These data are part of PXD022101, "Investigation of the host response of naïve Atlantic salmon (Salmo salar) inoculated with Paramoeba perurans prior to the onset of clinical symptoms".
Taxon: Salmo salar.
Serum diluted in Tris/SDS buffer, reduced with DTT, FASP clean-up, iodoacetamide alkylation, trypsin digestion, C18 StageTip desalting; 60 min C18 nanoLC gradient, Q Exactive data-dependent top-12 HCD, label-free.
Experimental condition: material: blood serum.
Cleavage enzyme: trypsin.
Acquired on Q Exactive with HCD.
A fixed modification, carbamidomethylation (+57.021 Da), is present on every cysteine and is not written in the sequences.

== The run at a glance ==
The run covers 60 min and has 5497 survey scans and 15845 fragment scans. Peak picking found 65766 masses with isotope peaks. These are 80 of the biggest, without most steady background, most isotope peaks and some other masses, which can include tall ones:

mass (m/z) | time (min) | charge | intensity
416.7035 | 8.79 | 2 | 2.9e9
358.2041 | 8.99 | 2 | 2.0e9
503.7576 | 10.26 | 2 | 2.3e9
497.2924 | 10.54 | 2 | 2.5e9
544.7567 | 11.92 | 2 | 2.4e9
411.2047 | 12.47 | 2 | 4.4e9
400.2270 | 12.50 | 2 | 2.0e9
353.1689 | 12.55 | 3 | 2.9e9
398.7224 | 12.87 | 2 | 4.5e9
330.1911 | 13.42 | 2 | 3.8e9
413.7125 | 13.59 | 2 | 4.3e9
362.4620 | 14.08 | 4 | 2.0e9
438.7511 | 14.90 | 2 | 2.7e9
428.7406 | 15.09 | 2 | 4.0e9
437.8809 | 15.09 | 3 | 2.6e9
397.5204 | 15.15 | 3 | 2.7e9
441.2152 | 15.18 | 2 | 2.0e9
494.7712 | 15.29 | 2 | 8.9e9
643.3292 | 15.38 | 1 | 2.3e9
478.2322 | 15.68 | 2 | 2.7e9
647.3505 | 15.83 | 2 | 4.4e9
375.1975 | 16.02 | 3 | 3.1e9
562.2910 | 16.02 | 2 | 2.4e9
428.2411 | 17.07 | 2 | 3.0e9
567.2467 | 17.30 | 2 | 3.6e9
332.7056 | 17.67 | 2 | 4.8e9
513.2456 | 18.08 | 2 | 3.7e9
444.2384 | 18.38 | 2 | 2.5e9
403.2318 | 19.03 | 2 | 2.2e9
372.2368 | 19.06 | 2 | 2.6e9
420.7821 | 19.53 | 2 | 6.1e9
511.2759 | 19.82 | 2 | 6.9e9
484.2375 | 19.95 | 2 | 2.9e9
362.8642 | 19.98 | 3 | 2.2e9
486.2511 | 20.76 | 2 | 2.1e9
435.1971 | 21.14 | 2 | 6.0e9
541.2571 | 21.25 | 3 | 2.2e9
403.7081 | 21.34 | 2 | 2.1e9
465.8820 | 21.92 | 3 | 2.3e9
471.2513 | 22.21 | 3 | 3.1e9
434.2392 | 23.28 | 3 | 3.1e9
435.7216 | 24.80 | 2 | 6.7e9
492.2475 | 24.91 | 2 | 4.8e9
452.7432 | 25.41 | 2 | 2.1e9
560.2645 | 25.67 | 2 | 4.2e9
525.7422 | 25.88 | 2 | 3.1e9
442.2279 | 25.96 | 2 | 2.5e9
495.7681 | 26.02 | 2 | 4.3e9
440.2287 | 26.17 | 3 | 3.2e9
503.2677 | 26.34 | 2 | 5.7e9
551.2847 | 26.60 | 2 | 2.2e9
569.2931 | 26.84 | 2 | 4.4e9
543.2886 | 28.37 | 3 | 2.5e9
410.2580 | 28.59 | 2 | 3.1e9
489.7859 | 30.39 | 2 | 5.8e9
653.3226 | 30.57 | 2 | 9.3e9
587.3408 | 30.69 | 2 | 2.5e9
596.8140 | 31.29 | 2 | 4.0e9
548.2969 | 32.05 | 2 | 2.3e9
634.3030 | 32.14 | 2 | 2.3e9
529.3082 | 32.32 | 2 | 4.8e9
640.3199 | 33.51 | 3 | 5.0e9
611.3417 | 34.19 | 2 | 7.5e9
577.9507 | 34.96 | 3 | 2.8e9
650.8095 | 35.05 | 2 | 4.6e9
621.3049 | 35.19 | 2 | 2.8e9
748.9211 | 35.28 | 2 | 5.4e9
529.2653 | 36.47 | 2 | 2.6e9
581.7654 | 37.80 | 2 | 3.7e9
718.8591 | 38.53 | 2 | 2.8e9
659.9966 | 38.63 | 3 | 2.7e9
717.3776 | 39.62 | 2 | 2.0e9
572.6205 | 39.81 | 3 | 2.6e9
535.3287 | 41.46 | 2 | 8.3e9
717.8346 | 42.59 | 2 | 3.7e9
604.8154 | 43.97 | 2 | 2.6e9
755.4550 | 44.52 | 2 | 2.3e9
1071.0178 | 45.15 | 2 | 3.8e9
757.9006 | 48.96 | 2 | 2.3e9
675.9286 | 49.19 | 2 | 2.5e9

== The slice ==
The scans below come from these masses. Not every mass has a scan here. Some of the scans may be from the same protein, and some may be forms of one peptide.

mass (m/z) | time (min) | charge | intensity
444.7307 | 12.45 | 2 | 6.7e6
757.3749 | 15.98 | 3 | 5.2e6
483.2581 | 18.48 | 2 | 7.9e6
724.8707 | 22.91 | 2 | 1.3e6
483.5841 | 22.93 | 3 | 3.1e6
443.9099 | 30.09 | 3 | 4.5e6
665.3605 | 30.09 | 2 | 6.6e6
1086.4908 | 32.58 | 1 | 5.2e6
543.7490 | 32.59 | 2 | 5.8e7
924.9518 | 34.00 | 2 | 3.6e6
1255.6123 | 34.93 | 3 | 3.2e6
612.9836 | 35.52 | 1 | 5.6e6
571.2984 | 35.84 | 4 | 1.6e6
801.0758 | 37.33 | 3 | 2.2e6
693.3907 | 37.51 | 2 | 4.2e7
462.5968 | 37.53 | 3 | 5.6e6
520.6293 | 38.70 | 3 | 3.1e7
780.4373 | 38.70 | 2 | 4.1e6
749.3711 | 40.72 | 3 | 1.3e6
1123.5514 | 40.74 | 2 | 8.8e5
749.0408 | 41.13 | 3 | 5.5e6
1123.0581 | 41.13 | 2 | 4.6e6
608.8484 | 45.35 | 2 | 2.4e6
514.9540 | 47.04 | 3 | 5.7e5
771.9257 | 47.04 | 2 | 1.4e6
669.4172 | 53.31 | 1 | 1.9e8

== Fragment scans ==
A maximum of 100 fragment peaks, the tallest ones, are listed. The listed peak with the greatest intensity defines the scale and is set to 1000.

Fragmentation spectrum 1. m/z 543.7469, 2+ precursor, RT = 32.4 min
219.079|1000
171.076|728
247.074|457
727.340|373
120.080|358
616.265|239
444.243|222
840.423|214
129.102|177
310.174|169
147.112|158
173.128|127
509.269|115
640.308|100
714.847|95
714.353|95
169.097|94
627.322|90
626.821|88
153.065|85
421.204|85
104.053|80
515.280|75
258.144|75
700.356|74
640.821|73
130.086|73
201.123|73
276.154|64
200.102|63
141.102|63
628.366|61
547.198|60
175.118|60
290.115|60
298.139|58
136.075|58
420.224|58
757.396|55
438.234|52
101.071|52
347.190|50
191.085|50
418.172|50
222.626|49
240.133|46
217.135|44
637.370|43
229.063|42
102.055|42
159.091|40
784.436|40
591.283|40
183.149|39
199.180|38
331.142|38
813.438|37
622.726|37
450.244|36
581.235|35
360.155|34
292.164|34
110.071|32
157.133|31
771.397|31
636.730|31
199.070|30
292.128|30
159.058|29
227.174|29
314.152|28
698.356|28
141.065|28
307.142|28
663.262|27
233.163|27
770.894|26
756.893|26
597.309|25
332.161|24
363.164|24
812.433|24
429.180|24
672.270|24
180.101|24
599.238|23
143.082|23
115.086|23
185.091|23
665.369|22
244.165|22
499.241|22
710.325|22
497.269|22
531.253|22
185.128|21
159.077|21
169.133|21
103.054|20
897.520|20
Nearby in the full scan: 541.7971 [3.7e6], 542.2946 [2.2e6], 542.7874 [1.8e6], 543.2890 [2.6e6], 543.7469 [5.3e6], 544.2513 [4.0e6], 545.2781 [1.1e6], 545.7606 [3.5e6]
Fragment matches:
219.079: a2
247.074: b2
727.340: y6
840.423: y7
129.102: y1-H2O
310.174: y2
147.112: y1
509.269: y4
640.308: y5
421.204: y3-NH3
104.053: imm(M)
130.086: y1-NH3
290.115: internal SMA
136.075: imm(Y)
420.224: y3-H2O
438.234: y3
101.071: imm(Q)
418.172: internal SMAQ
229.063: b2-H2O
331.142: internal MAQ
360.155: b3
292.164: y2-H2O
332.161: a3
363.164: internal AQY
429.180: b4-H2O
Peptide: DMLSMAQYK
Match probability: 90%
Other candidates: n/a

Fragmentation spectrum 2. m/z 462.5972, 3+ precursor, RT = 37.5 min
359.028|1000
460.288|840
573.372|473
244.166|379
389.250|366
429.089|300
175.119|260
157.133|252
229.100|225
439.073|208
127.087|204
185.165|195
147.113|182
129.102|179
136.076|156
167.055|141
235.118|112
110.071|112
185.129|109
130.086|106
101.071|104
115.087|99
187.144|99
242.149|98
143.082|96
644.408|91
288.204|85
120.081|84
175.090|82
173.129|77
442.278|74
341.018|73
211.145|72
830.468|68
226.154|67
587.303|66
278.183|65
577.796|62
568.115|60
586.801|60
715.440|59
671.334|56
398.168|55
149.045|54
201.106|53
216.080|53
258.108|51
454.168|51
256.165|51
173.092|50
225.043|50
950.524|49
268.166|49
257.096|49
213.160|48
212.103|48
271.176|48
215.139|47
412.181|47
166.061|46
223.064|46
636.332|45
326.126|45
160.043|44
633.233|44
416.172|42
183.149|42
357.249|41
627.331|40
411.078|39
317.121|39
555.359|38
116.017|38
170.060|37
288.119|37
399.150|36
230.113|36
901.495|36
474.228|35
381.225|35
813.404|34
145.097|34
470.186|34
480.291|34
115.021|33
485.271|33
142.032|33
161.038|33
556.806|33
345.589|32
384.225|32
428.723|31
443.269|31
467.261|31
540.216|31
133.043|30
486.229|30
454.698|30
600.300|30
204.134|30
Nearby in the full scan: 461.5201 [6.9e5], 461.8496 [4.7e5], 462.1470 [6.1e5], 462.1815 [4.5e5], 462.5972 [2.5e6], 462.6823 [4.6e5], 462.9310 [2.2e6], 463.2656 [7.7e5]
Fragment matches:
460.288: y4
573.372: y5
389.250: y3
175.119: y1
101.071: imm(Q)
115.087: a2
143.082: b2
644.408: y6
288.204: y2
442.278: y4-H2O
830.468: y8
278.183: y5-H2O 2+
715.440: y7
671.334: b7
258.108: internal ADA
256.165: b3
271.176: y2-NH3
555.359: y5-H2O
288.119: internal TAD
901.495: y9
813.404: b9
485.271: b5
556.806: y11-H2O 2+
384.225: b4
467.261: b5-H2O
Peptide: AAIQTADAALATLR
Match probability: 99%
Other candidates: n/a

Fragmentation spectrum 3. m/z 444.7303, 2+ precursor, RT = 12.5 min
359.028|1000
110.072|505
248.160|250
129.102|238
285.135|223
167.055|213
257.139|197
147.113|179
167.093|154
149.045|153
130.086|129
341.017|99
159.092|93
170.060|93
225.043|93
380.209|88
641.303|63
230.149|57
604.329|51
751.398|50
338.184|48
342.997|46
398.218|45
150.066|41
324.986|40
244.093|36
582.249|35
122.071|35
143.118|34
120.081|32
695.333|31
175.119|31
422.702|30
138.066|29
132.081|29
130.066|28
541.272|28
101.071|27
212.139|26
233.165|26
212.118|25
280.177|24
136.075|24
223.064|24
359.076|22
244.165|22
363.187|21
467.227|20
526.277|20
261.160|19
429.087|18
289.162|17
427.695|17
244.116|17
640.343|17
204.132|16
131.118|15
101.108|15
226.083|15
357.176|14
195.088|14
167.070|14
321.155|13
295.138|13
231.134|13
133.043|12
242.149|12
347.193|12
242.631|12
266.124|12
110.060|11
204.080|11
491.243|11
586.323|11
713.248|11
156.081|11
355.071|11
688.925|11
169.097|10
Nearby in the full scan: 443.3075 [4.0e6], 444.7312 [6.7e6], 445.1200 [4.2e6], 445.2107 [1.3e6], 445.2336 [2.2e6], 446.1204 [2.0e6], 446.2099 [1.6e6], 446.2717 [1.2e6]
Fragment matches:
110.072: imm(H)
248.160: y2
129.102: y1-H2O
285.135: b2
257.139: a2
147.113: y1
130.086: y1-NH3
380.209: b3-H2O
641.303: b5
230.149: y2-H2O
604.329: y5
751.398: y6
398.218: b3
120.081: imm(F)
101.071: imm(Q)
363.187: y3
526.277: b4
101.108: imm(K)
357.176: internal LQD
321.155: b5 2+
231.134: y2-NH3
491.243: y4
586.323: y5-H2O
Peptide: HFLQDTK
Match probability: 99%
Other candidates: n/a

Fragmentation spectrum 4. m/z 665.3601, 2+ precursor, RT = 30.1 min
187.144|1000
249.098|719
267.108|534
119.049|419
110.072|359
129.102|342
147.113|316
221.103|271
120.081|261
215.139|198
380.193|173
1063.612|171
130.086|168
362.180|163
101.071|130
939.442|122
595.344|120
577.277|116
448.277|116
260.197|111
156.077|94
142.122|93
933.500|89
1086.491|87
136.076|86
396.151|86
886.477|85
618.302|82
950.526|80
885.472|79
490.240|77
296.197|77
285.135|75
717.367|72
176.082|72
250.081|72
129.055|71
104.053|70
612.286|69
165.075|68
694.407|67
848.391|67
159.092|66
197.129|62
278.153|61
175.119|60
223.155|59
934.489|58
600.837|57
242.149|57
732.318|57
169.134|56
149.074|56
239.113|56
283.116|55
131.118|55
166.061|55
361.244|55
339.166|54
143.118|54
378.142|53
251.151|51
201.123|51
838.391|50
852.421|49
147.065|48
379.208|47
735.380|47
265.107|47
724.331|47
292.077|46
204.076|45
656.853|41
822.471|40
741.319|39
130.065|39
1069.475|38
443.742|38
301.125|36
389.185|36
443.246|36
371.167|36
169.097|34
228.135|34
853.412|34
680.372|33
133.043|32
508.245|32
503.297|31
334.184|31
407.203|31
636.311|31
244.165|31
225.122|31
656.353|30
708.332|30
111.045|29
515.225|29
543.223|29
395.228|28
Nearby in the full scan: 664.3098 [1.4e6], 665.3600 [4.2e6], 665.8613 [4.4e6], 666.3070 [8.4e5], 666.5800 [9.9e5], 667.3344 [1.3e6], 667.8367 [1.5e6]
Fragment matches:
187.144: internal TL-CO
249.098: b2-H2O
267.108: b2
110.072: imm(H)
129.102: y1-H2O
147.113: y1
120.081: imm(F)
215.139: internal TL
380.193: b3
1063.612: y9
130.086: y1-NH3
362.180: b3-H2O
101.071: imm(Q)
595.344: y5
448.277: y4
260.197: y2
933.500: y8-NH3
618.302: b5-H2O
950.526: y8
490.240: b4-H2O
717.367: b6-H2O
694.407: y6
197.129: internal TL-H2O
223.155: internal HL-CO
600.837: y10 2+
242.149: internal LQ
239.113: a2
361.244: y3
251.151: internal HL
379.208: internal HLQ
735.380: b6
656.853: prec-NH3 2+
822.471: y7
228.135: internal QV
636.311: b5
656.353: prec-H2O 2+
Peptide: EHLQQVFSTLK
Match probability: 99%
Other candidates: n/a

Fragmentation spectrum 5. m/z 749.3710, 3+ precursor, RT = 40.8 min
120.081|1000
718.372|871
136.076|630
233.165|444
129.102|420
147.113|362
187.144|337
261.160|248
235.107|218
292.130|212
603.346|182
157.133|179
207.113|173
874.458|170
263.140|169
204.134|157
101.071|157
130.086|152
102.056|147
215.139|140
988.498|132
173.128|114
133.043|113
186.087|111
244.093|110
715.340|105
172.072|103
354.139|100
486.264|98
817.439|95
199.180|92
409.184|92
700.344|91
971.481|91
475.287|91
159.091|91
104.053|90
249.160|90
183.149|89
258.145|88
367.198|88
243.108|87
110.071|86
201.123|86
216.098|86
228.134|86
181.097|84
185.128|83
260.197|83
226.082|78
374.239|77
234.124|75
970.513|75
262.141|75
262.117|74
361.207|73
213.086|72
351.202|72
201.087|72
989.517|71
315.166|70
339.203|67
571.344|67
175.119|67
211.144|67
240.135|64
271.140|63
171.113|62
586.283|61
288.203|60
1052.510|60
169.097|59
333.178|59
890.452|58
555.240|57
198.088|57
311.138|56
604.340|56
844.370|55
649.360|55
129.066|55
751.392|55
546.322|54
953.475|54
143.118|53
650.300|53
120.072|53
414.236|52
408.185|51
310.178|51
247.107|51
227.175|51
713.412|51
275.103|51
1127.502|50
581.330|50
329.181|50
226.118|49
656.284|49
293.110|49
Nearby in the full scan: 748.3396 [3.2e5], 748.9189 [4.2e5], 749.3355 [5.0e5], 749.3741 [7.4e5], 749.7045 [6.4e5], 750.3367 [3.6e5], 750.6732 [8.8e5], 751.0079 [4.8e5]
Fragment matches:
120.081: imm(F)
718.372: y7
136.076: imm(Y)
233.165: a2
129.102: y1-H2O
147.113: y1
187.144: internal TL-CO
261.160: b2
292.130: internal YQ
603.346: y6
874.458: y9
101.071: imm(Q)
130.086: y1-NH3
102.056: imm(E)
215.139: internal TL
988.498: y10
244.093: internal N(+0.98)GA
715.340: b5
172.072: internal NG
817.439: y8
700.344: y19 3+
971.481: y10-NH3
475.287: y4
216.098: internal TN
228.134: internal LN
260.197: y2
374.239: y3
201.087: internal EA
271.140: internal NGV
198.088: internal TN-H2O
129.066: internal GA
546.322: y5
275.103: internal YE-H2O
1127.502: b9-H2O
329.181: internal TLN
293.110: internal YE
Peptide: FLYQYEAETLNGVN(+0.98)GATNLK
Match probability: 99%
Other candidates: n/a

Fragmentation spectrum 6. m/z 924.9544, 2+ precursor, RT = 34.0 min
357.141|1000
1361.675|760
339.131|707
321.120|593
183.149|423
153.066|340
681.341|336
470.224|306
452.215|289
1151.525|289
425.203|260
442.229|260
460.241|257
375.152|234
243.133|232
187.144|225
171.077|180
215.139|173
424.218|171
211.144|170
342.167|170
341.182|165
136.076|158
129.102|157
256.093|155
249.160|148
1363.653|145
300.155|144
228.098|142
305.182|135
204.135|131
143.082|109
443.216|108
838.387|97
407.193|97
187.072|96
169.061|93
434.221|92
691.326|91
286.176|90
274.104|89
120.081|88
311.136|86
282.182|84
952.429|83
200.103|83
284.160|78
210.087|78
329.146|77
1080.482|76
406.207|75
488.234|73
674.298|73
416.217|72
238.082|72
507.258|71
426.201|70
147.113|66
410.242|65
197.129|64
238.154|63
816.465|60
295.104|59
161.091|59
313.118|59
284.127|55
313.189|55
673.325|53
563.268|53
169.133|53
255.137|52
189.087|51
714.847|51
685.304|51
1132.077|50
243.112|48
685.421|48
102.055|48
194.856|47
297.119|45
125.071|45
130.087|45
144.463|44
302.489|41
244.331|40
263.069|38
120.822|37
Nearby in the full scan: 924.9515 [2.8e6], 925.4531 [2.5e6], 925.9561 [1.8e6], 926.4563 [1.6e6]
Fragment matches:
357.141: b4-H2O
1361.675: y12
681.341: y12 2+
470.224: b5-H2O
1151.525: y10
460.241: a5
375.152: b4
129.102: y1-H2O
256.093: b3-H2O
305.182: y3
204.135: y2
838.387: y7
187.072: b2
169.061: b2-H2O
434.221: y4
691.326: y6
274.104: b3
120.081: imm(F)
282.182: internal PIA
952.429: y8
1080.482: y9
488.234: b5
674.298: y6-NH3
416.217: y4-H2O
147.113: y1
410.242: internal PIAQ
313.189: internal IAQ
673.325: y6-H2O
563.268: y5
102.055: a1
130.087: y1-NH3
Peptide: EGSTIPIAQNFQEETGK
Match probability: 99%
Other candidates: n/a

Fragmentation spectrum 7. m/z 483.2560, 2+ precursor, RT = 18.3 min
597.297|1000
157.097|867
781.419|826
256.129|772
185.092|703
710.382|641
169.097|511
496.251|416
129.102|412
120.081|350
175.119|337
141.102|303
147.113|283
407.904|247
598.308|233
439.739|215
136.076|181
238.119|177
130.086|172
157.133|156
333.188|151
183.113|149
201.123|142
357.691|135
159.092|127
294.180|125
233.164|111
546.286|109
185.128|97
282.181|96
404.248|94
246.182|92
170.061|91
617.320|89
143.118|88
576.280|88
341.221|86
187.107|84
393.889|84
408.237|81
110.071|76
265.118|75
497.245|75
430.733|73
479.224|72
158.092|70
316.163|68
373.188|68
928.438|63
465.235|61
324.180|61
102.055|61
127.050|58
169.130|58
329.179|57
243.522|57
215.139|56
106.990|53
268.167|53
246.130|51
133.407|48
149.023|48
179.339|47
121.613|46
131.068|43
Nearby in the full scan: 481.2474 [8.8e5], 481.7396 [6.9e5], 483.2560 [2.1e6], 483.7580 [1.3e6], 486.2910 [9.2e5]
Fragment matches:
597.297: y5
157.097: a2
781.419: y7
256.129: b3
185.092: b2
710.382: y6
169.097: internal PA
496.251: y4
175.119: y1
141.102: internal PA-CO
439.739: y8 2+
136.076: imm(Y)
238.119: b3-H2O
157.133: internal AL-CO
333.188: y3
185.128: internal AL
282.181: internal PAL
265.118: internal TY
430.733: y8-H2O 2+
479.224: y4-NH3
158.092: y1-NH3
316.163: y3-NH3
215.139: internal LT
Peptide: SPALTYGTR
Match probability: 99%
Other candidates: n/a

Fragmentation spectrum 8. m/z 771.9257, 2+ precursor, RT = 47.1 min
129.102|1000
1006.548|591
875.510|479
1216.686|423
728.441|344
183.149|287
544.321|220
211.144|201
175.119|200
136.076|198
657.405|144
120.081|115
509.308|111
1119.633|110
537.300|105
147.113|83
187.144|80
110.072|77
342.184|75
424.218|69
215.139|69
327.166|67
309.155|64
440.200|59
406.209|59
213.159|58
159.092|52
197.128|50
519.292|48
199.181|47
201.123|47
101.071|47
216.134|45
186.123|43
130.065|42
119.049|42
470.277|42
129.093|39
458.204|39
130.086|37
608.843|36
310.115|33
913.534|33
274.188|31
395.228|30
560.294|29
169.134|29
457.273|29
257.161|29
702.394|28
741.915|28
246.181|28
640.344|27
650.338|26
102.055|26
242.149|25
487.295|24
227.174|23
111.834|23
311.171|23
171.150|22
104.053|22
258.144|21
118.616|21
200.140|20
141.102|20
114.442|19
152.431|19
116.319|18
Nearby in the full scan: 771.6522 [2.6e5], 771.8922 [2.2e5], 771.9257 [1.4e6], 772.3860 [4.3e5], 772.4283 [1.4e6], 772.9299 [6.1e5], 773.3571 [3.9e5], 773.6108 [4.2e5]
Fragment matches:
1006.548: y9
875.510: y8
1216.686: y11
728.441: y7
183.149: internal PI-CO
544.321: y5
211.144: internal PI
175.119: y1
657.405: y6
120.081: imm(F)
509.308: a5
1119.633: y10
537.300: b5
342.184: internal PIM
424.218: b4
327.166: b3
309.155: b3-H2O
406.209: b4-H2O
519.292: b5-H2O
101.071: imm(Q)
216.134: internal SK
470.277: y4-NH3
608.843: y11 2+
274.188: y2
560.294: internal PIMFA
257.161: y2-NH3
650.338: b6-H2O
242.149: internal ALG
487.295: y4
104.053: imm(M)
Peptide: (-17.03)-QSKPIMFALGNVVR
Match probability: 99%
Other candidates: n/a

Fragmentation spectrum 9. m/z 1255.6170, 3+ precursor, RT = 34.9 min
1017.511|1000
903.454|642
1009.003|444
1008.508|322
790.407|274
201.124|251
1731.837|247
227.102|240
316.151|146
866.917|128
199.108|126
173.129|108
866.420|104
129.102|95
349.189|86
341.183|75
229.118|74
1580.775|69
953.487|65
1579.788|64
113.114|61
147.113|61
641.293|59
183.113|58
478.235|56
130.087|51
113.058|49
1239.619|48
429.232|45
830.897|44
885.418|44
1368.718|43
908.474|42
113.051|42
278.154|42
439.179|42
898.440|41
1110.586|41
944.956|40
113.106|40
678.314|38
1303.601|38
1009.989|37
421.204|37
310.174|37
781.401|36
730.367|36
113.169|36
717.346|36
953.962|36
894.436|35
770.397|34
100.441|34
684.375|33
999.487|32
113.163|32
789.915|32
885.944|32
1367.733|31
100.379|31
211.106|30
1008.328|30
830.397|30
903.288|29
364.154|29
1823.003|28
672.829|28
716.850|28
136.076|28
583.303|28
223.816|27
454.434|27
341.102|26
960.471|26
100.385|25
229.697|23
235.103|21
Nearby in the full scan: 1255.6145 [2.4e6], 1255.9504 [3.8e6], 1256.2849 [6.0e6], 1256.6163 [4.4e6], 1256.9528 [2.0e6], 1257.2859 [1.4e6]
Fragment matches: -
Peptide: no reliable match

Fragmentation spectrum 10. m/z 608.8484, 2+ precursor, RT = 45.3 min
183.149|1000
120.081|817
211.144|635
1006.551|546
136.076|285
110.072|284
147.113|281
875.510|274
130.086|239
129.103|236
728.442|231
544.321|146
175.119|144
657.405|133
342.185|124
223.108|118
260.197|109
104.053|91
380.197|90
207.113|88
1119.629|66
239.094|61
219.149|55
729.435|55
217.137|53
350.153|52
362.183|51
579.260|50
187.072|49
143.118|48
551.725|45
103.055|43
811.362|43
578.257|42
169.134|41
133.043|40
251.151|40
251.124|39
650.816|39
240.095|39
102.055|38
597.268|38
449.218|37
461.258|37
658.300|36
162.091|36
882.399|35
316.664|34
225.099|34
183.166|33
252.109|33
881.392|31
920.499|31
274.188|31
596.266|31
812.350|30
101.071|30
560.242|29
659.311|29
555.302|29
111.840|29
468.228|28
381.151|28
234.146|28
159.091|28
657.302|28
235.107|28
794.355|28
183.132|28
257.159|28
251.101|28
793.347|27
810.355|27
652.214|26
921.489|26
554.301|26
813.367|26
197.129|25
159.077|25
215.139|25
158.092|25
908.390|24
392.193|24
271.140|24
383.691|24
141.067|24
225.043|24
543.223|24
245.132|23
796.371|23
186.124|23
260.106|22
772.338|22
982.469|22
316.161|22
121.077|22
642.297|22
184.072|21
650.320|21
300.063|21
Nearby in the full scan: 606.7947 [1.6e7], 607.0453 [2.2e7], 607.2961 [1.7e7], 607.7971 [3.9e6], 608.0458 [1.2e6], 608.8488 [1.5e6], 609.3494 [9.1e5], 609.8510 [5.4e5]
Against scan 8, this peptide measures about 326.15 Da lighter. Shared peaks include scan 8's y1, y2, y5, y6, y7, y8, y9 and y10. Shifted by that mass: that scan's b5 to 211.144 (b2 here).
Fragment matches:
183.149: a2
120.081: imm(F)
211.144: b2
1006.551: y9
875.510: y8
728.442: y7
544.321: y5
175.119: y1
657.405: y6
342.185: b3
104.053: imm(M)
1119.629: y10
217.137: internal IM-CO
350.153: internal MFA
274.188: y2
257.159: y2-NH3
158.092: y1-NH3
271.140: internal GNV
245.132: internal IM
Peptide: PIMFALGNVVR
Match probability: 99%
Other candidates: n/a

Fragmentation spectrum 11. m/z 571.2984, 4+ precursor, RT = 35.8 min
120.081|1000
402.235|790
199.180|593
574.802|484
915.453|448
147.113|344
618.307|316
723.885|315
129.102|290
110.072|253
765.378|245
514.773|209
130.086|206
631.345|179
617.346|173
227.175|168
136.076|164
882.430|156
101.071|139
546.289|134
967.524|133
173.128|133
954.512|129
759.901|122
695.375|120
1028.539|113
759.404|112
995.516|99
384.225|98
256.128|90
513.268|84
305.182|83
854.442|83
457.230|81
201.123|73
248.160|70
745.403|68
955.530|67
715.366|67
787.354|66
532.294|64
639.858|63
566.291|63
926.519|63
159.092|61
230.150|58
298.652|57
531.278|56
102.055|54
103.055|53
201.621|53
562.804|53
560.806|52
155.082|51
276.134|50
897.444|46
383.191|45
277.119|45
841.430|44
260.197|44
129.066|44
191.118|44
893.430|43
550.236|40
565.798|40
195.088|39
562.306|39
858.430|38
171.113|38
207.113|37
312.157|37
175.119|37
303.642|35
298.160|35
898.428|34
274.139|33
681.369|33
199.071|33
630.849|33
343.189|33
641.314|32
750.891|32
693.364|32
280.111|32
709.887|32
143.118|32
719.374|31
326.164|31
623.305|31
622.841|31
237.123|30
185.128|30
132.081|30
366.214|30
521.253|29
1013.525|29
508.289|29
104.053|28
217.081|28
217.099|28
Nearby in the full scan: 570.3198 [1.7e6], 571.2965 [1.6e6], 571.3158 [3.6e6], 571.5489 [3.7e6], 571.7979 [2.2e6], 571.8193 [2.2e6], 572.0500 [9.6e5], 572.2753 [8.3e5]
Fragment matches:
120.081: imm(F)
402.235: y4
574.802: b10 2+
147.113: y1
618.307: y6
723.885: b13 2+
129.102: y1-H2O
110.072: imm(H)
765.378: y7
130.086: y1-NH3
631.345: b11 2+
101.071: imm(Q)
546.289: b9 2+
173.128: internal SL-CO
954.512: b8
759.901: b14 2+ 13C
695.375: b12 2+
759.404: b14 2+
384.225: y4-H2O
256.128: internal PGT
513.268: y5-H2O
305.182: y3
457.230: b3
201.123: internal SL
248.160: y2
715.366: b13-NH3 2+
566.291: b10-NH3 2+
926.519: a8
159.092: imm(W)
230.150: y2-H2O
531.278: y5
102.055: imm(E)
201.621: y4 2+
155.082: internal PG
276.134: internal GAF
383.191: y7 2+
841.430: b7
129.066: internal GA
893.430: y9
565.798: b10-H2O 2+
195.088: internal HG
171.113: internal GI
312.157: b5-H2O 2+
199.071: internal SE-H2O
343.189: b2
641.314: b5
750.891: b14-NH3 2+
143.118: internal GI-CO
326.164: b2-NH3
623.305: b5-H2O
217.081: internal SE
Peptide: WRNPSLSIHGIQGAFSEPGTK
Match probability: 99%
Other candidates: n/a

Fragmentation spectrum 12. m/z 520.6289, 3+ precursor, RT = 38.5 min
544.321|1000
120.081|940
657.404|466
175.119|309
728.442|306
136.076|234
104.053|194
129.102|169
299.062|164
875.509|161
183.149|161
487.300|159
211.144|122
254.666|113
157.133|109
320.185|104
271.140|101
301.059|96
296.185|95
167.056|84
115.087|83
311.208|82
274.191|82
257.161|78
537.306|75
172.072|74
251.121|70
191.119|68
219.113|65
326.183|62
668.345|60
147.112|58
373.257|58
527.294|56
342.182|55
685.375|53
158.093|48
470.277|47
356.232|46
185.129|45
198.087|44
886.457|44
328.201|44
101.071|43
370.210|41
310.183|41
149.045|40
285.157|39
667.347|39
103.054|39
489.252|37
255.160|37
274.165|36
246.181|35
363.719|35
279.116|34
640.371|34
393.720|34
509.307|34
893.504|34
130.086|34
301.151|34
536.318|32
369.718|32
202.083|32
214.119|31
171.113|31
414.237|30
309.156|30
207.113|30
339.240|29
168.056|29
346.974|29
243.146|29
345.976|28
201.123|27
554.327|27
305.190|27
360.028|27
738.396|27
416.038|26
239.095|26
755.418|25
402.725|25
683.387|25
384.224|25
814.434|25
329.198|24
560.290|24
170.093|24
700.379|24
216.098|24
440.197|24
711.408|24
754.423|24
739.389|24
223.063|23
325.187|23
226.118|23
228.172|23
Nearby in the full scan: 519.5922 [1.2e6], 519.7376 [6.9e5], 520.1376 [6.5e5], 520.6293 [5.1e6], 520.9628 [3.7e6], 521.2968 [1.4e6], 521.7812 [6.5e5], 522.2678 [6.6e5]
Compared with scan 8, the neutral mass is about 17.03 Da heavier. Shared peaks include scan 8's y1, y2, y4, y5, y6, y7 and y8. Moved by the same mass: scan 8's b5 to 554.327.
Fragment matches:
544.321: y5
120.081: imm(F)
657.404: y6
175.119: y1
728.442: y7
104.053: imm(M)
875.509: y8
183.149: internal PI-CO
487.300: y4
211.144: internal PI
157.133: internal AL-CO
271.140: internal GNV
274.191: y2
257.161: y2-NH3
537.306: b5-NH3
172.072: internal GN
251.121: internal MF-CO
191.119: internal FA-CO
219.113: internal FA
326.183: b3-H2O
668.345: b6-NH3
373.257: y3
527.294: y5-NH3
342.182: internal PIM
685.375: b6
158.093: y1-NH3
470.277: y4-NH3
356.232: y3-NH3
185.129: internal AL
198.087: b2-H2O
886.457: b8-NH3
101.071: a1
370.210: internal GNVV
285.157: internal LGN
489.252: internal PIMF
279.116: internal MF
536.318: b5-H2O
214.119: internal NV
171.113: internal LG
339.240: internal KPI
554.327: b5
384.224: internal LGNV
814.434: b7-H2O
560.290: internal PIMFA
216.098: b2
Peptide: QSKPIMFALGNVVR
Match probability: 99%
Other candidates: n/a

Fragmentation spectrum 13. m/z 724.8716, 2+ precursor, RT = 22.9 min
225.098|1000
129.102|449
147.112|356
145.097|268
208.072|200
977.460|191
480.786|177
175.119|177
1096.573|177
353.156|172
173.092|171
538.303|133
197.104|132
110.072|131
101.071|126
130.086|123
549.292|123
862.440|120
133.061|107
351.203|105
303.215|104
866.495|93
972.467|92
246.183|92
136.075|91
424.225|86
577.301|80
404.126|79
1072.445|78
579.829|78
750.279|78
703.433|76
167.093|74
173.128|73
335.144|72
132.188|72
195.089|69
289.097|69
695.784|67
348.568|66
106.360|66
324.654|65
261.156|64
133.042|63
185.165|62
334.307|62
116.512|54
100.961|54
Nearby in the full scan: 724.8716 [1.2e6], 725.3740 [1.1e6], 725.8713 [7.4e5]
Fragment matches:
225.098: b2
129.102: y1-H2O
147.112: y1
353.156: b3
197.104: a2
110.072: imm(H)
101.071: imm(Q)
130.086: y1-NH3
866.495: y8
246.183: y2
136.075: imm(Y)
703.433: y7
335.144: b3-H2O
Peptide: SHQTEYGVSTLVK
Match probability: 99%
Other candidates: n/a

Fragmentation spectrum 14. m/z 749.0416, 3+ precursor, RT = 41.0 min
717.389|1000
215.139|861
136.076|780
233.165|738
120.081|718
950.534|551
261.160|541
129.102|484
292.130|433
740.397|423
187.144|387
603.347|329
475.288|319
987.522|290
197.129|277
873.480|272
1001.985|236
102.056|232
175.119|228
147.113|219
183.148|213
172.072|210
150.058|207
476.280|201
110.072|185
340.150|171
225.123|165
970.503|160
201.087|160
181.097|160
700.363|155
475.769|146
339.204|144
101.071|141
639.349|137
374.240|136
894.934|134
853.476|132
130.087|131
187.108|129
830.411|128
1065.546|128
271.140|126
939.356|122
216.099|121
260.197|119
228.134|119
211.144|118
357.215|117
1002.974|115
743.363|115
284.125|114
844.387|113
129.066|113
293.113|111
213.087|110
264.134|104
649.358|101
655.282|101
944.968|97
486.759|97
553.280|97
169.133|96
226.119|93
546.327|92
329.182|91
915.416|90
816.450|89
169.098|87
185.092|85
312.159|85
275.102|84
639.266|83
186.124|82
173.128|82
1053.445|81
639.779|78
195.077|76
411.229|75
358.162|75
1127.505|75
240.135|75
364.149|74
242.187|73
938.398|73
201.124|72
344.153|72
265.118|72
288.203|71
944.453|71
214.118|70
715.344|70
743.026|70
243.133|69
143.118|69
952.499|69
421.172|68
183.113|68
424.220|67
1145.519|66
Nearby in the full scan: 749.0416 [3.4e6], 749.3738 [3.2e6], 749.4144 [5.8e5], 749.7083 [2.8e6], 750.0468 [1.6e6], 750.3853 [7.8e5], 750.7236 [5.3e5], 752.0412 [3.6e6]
Compared with scan 5, this peptide measures about 0.99 Da lighter. The peaks in common include that scan's b2, b5, y1, y2, y3, y4, y5 and y6. Moved by the same mass: scan 5's y7 to 717.389, y8 to 816.450, y9 to 873.480, y10 to 987.522.
Fragment matches:
717.389: y7
136.076: imm(Y)
233.165: a2
120.081: imm(F)
261.160: b2
129.102: y1-H2O
603.347: y6
475.288: y4
987.522: y10
873.480: y9
102.056: imm(E)
147.113: y1
970.503: y10-NH3
700.363: y7-NH3
101.071: imm(Q)
374.240: y3
130.087: y1-NH3
271.140: internal NGV
260.197: y2
357.215: y3-NH3
743.363: prec-NH3 3+
844.387: b6
546.327: y5
329.182: internal TLN
816.450: y8
1127.505: b9-H2O
364.149: internal YEA
242.187: y2-H2O
715.344: b5
421.172: internal QYE
424.220: b3
1145.519: b9
Peptide: FLYQYEAETLNGVNGATNLK
Match probability: 99%
Other candidates: n/a

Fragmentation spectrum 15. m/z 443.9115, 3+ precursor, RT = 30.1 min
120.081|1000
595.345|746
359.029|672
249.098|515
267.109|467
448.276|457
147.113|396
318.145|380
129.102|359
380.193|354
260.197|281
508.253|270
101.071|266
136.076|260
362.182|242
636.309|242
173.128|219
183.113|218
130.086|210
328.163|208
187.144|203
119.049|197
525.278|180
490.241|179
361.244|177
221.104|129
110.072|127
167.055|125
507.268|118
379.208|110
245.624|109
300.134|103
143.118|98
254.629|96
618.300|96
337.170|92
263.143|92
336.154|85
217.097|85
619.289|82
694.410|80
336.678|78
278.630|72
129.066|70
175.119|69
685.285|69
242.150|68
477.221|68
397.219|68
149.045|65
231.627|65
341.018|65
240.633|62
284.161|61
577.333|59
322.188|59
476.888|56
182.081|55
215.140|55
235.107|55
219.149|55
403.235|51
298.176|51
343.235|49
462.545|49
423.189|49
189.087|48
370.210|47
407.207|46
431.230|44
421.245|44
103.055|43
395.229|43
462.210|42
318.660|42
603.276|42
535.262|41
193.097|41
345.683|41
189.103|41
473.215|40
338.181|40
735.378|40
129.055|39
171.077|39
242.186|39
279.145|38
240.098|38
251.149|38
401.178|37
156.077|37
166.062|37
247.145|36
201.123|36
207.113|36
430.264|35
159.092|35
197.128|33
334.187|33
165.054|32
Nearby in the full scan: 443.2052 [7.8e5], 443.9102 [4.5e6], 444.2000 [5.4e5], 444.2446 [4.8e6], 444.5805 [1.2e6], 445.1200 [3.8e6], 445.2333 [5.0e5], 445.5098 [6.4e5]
Same neutral mass as scan 4, at another charge and at about the same time. The peaks in common include that scan's b5, b6, y1, y2, y3, y4, y5 and y6.
Fragment matches:
120.081: imm(F)
595.345: y5
249.098: b2-H2O
267.109: b2
448.276: y4
147.113: y1
318.145: internal FST-H2O
129.102: y1-H2O
380.193: b3
260.197: y2
508.253: b4
101.071: imm(Q)
362.182: b3-H2O
636.309: b5
130.086: y1-NH3
187.144: internal TL-CO
490.241: b4-H2O
361.244: y3
110.072: imm(H)
507.268: internal HLQQ
379.208: internal HLQ
245.624: b4-H2O 2+
254.629: b4 2+
618.300: b5-H2O
336.154: internal FST
217.097: internal FS-H2O
619.289: b5-NH3
694.410: y6
242.150: internal LQ
577.333: y5-H2O
215.140: internal TL
235.107: internal FS
219.149: internal VF-CO
298.176: y5 2+
343.235: y3-H2O
189.087: internal ST
370.210: internal LQQ
318.660: b5 2+
735.378: b6
171.077: internal ST-H2O
242.186: y2-H2O
251.149: internal HL
247.145: internal VF
207.113: internal FS-CO
430.264: y4-H2O
197.128: internal TL-H2O
Peptide: EHLQQVFSTLK
Match probability: 99%
Other candidates: n/a

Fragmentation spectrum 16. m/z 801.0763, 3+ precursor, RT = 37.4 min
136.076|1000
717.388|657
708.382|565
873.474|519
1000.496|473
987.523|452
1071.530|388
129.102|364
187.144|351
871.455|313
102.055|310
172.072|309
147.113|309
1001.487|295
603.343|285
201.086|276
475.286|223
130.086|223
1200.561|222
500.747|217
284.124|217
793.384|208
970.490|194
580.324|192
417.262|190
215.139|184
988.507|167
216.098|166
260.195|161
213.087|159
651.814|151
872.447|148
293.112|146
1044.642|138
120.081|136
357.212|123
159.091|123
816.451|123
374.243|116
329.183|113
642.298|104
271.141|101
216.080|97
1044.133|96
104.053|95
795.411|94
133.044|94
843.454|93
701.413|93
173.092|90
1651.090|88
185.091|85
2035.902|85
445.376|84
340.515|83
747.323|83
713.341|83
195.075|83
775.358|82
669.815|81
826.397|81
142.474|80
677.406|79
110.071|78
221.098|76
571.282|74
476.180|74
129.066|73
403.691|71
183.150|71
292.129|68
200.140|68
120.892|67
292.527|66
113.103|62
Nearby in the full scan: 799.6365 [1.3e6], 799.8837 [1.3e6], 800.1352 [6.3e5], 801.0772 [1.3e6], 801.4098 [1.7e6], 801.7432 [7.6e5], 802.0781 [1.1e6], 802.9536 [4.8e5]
Relative to scan 14, the neutral mass is about 156.10 Da heavier. Shared peaks include that scan's y2, y3, y4, y6, y7, y8, y9 and y10. Shifted by that mass: that scan's b2 to 417.262 (b3 here), b3 to 580.324 (b4 here), b5 to 871.455 (b6 here), b6 to 1000.496 (b7 here).
Fragment matches:
136.076: imm(Y)
717.388: y7
708.382: b5
873.474: y9
1000.496: b7
987.523: y10
1071.530: b8
129.102: y1-H2O
187.144: internal TL-CO
871.455: b6
102.055: imm(E)
172.072: internal NG
147.113: y1
603.343: y6
201.086: internal EA
475.286: y4
130.086: y1-NH3
1200.561: b9
500.747: b7 2+
793.384: b13 2+
970.490: y10-NH3
580.324: b4
417.262: b3
215.139: internal TL
216.098: internal TN
260.195: y2
293.112: internal YE
120.081: imm(F)
357.212: y3-NH3
816.451: y8
374.243: y3
329.183: internal TLN
642.298: b10-H2O 2+
271.141: internal NGV
795.411: prec-NH3 3+
843.454: a6
173.092: internal AT
129.066: internal GA
292.129: internal YQ
Peptide: RFLYQYEAETLNGVNGATNLK
Match probability: 99%
Other candidates: n/a

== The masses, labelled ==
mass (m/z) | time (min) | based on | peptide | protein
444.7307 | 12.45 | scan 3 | HFLQDTK | CNDP1
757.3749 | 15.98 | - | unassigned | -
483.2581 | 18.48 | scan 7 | SPALTYGTR | CNDP1
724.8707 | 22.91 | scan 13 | SHQTEYGVSTLVK | Apolipoprotein B-100 (A0A1S3M854)
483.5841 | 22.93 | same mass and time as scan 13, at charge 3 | SHQTEYGVSTLVK | Apolipoprotein B-100 (A0A1S3M854)
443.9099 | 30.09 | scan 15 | EHLQQVFSTLK | CNDP1
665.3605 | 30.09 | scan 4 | EHLQQVFSTLK | CNDP1
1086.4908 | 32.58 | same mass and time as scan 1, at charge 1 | DMLSMAQYK | Apolipoprotein B-100 (A0A1S3M854)
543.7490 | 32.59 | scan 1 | DMLSMAQYK | Apolipoprotein B-100 (A0A1S3M854)
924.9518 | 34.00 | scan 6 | EGSTIPIAQNFQEETGK | CNDP1
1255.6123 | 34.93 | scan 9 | unassigned | -
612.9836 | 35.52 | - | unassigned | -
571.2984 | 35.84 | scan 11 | WRNPSLSIHGIQGAFSEPGTK | CNDP1
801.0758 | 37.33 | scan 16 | RFLYQYEAETLNGVNGATNLK | Apolipoprotein B-100 (A0A1S3M854)
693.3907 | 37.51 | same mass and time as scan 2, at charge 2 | AAIQTADAALATLR | Apolipoprotein B-100 (A0A1S3M854)
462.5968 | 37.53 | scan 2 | AAIQTADAALATLR | Apolipoprotein B-100 (A0A1S3M854)
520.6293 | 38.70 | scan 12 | QSKPIMFALGNVVR | Apolipoprotein B-100 (A0A1S3M854)
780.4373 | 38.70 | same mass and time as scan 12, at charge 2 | QSKPIMFALGNVVR | Apolipoprotein B-100 (A0A1S3M854)
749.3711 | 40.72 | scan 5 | FLYQYEAETLNGVN(+0.98)GATNLK | Apolipoprotein B-100 (A0A1S3M854)
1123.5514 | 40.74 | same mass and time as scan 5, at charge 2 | FLYQYEAETLNGVN(+0.98)GATNLK | Apolipoprotein B-100 (A0A1S3M854)
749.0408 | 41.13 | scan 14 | FLYQYEAETLNGVNGATNLK | Apolipoprotein B-100 (A0A1S3M854)
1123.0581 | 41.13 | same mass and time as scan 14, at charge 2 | FLYQYEAETLNGVNGATNLK | Apolipoprotein B-100 (A0A1S3M854)
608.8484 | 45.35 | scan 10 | PIMFALGNVVR | Apolipoprotein B-100 (A0A1S3M854)
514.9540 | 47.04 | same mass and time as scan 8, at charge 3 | (-17.03)-QSKPIMFALGNVVR | Apolipoprotein B-100 (A0A1S3M854)
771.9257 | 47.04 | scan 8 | (-17.03)-QSKPIMFALGNVVR | Apolipoprotein B-100 (A0A1S3M854)
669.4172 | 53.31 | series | probably a PEG-type polymer or detergent, in a series 44.026 Da apart in neutral mass | -

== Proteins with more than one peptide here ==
- Scans 1, 2, 5, 8, 10, 12, 13, 14 and 16: 7 peptides of Apolipoprotein B-100 (LOC106571178, A0A1S3M854). These scans cover residues 43-63, 260-272, 307-320 and 418-440 of its 3313 residues.
- Scans 3, 4, 6, 7, 11 and 15: 5 peptides of Beta-Ala-His dipeptidase (CNDP1, B5X118). These scans cover residues 200-208, 292-298, 306-326, 356-366 and 411-427 of its 471 residues.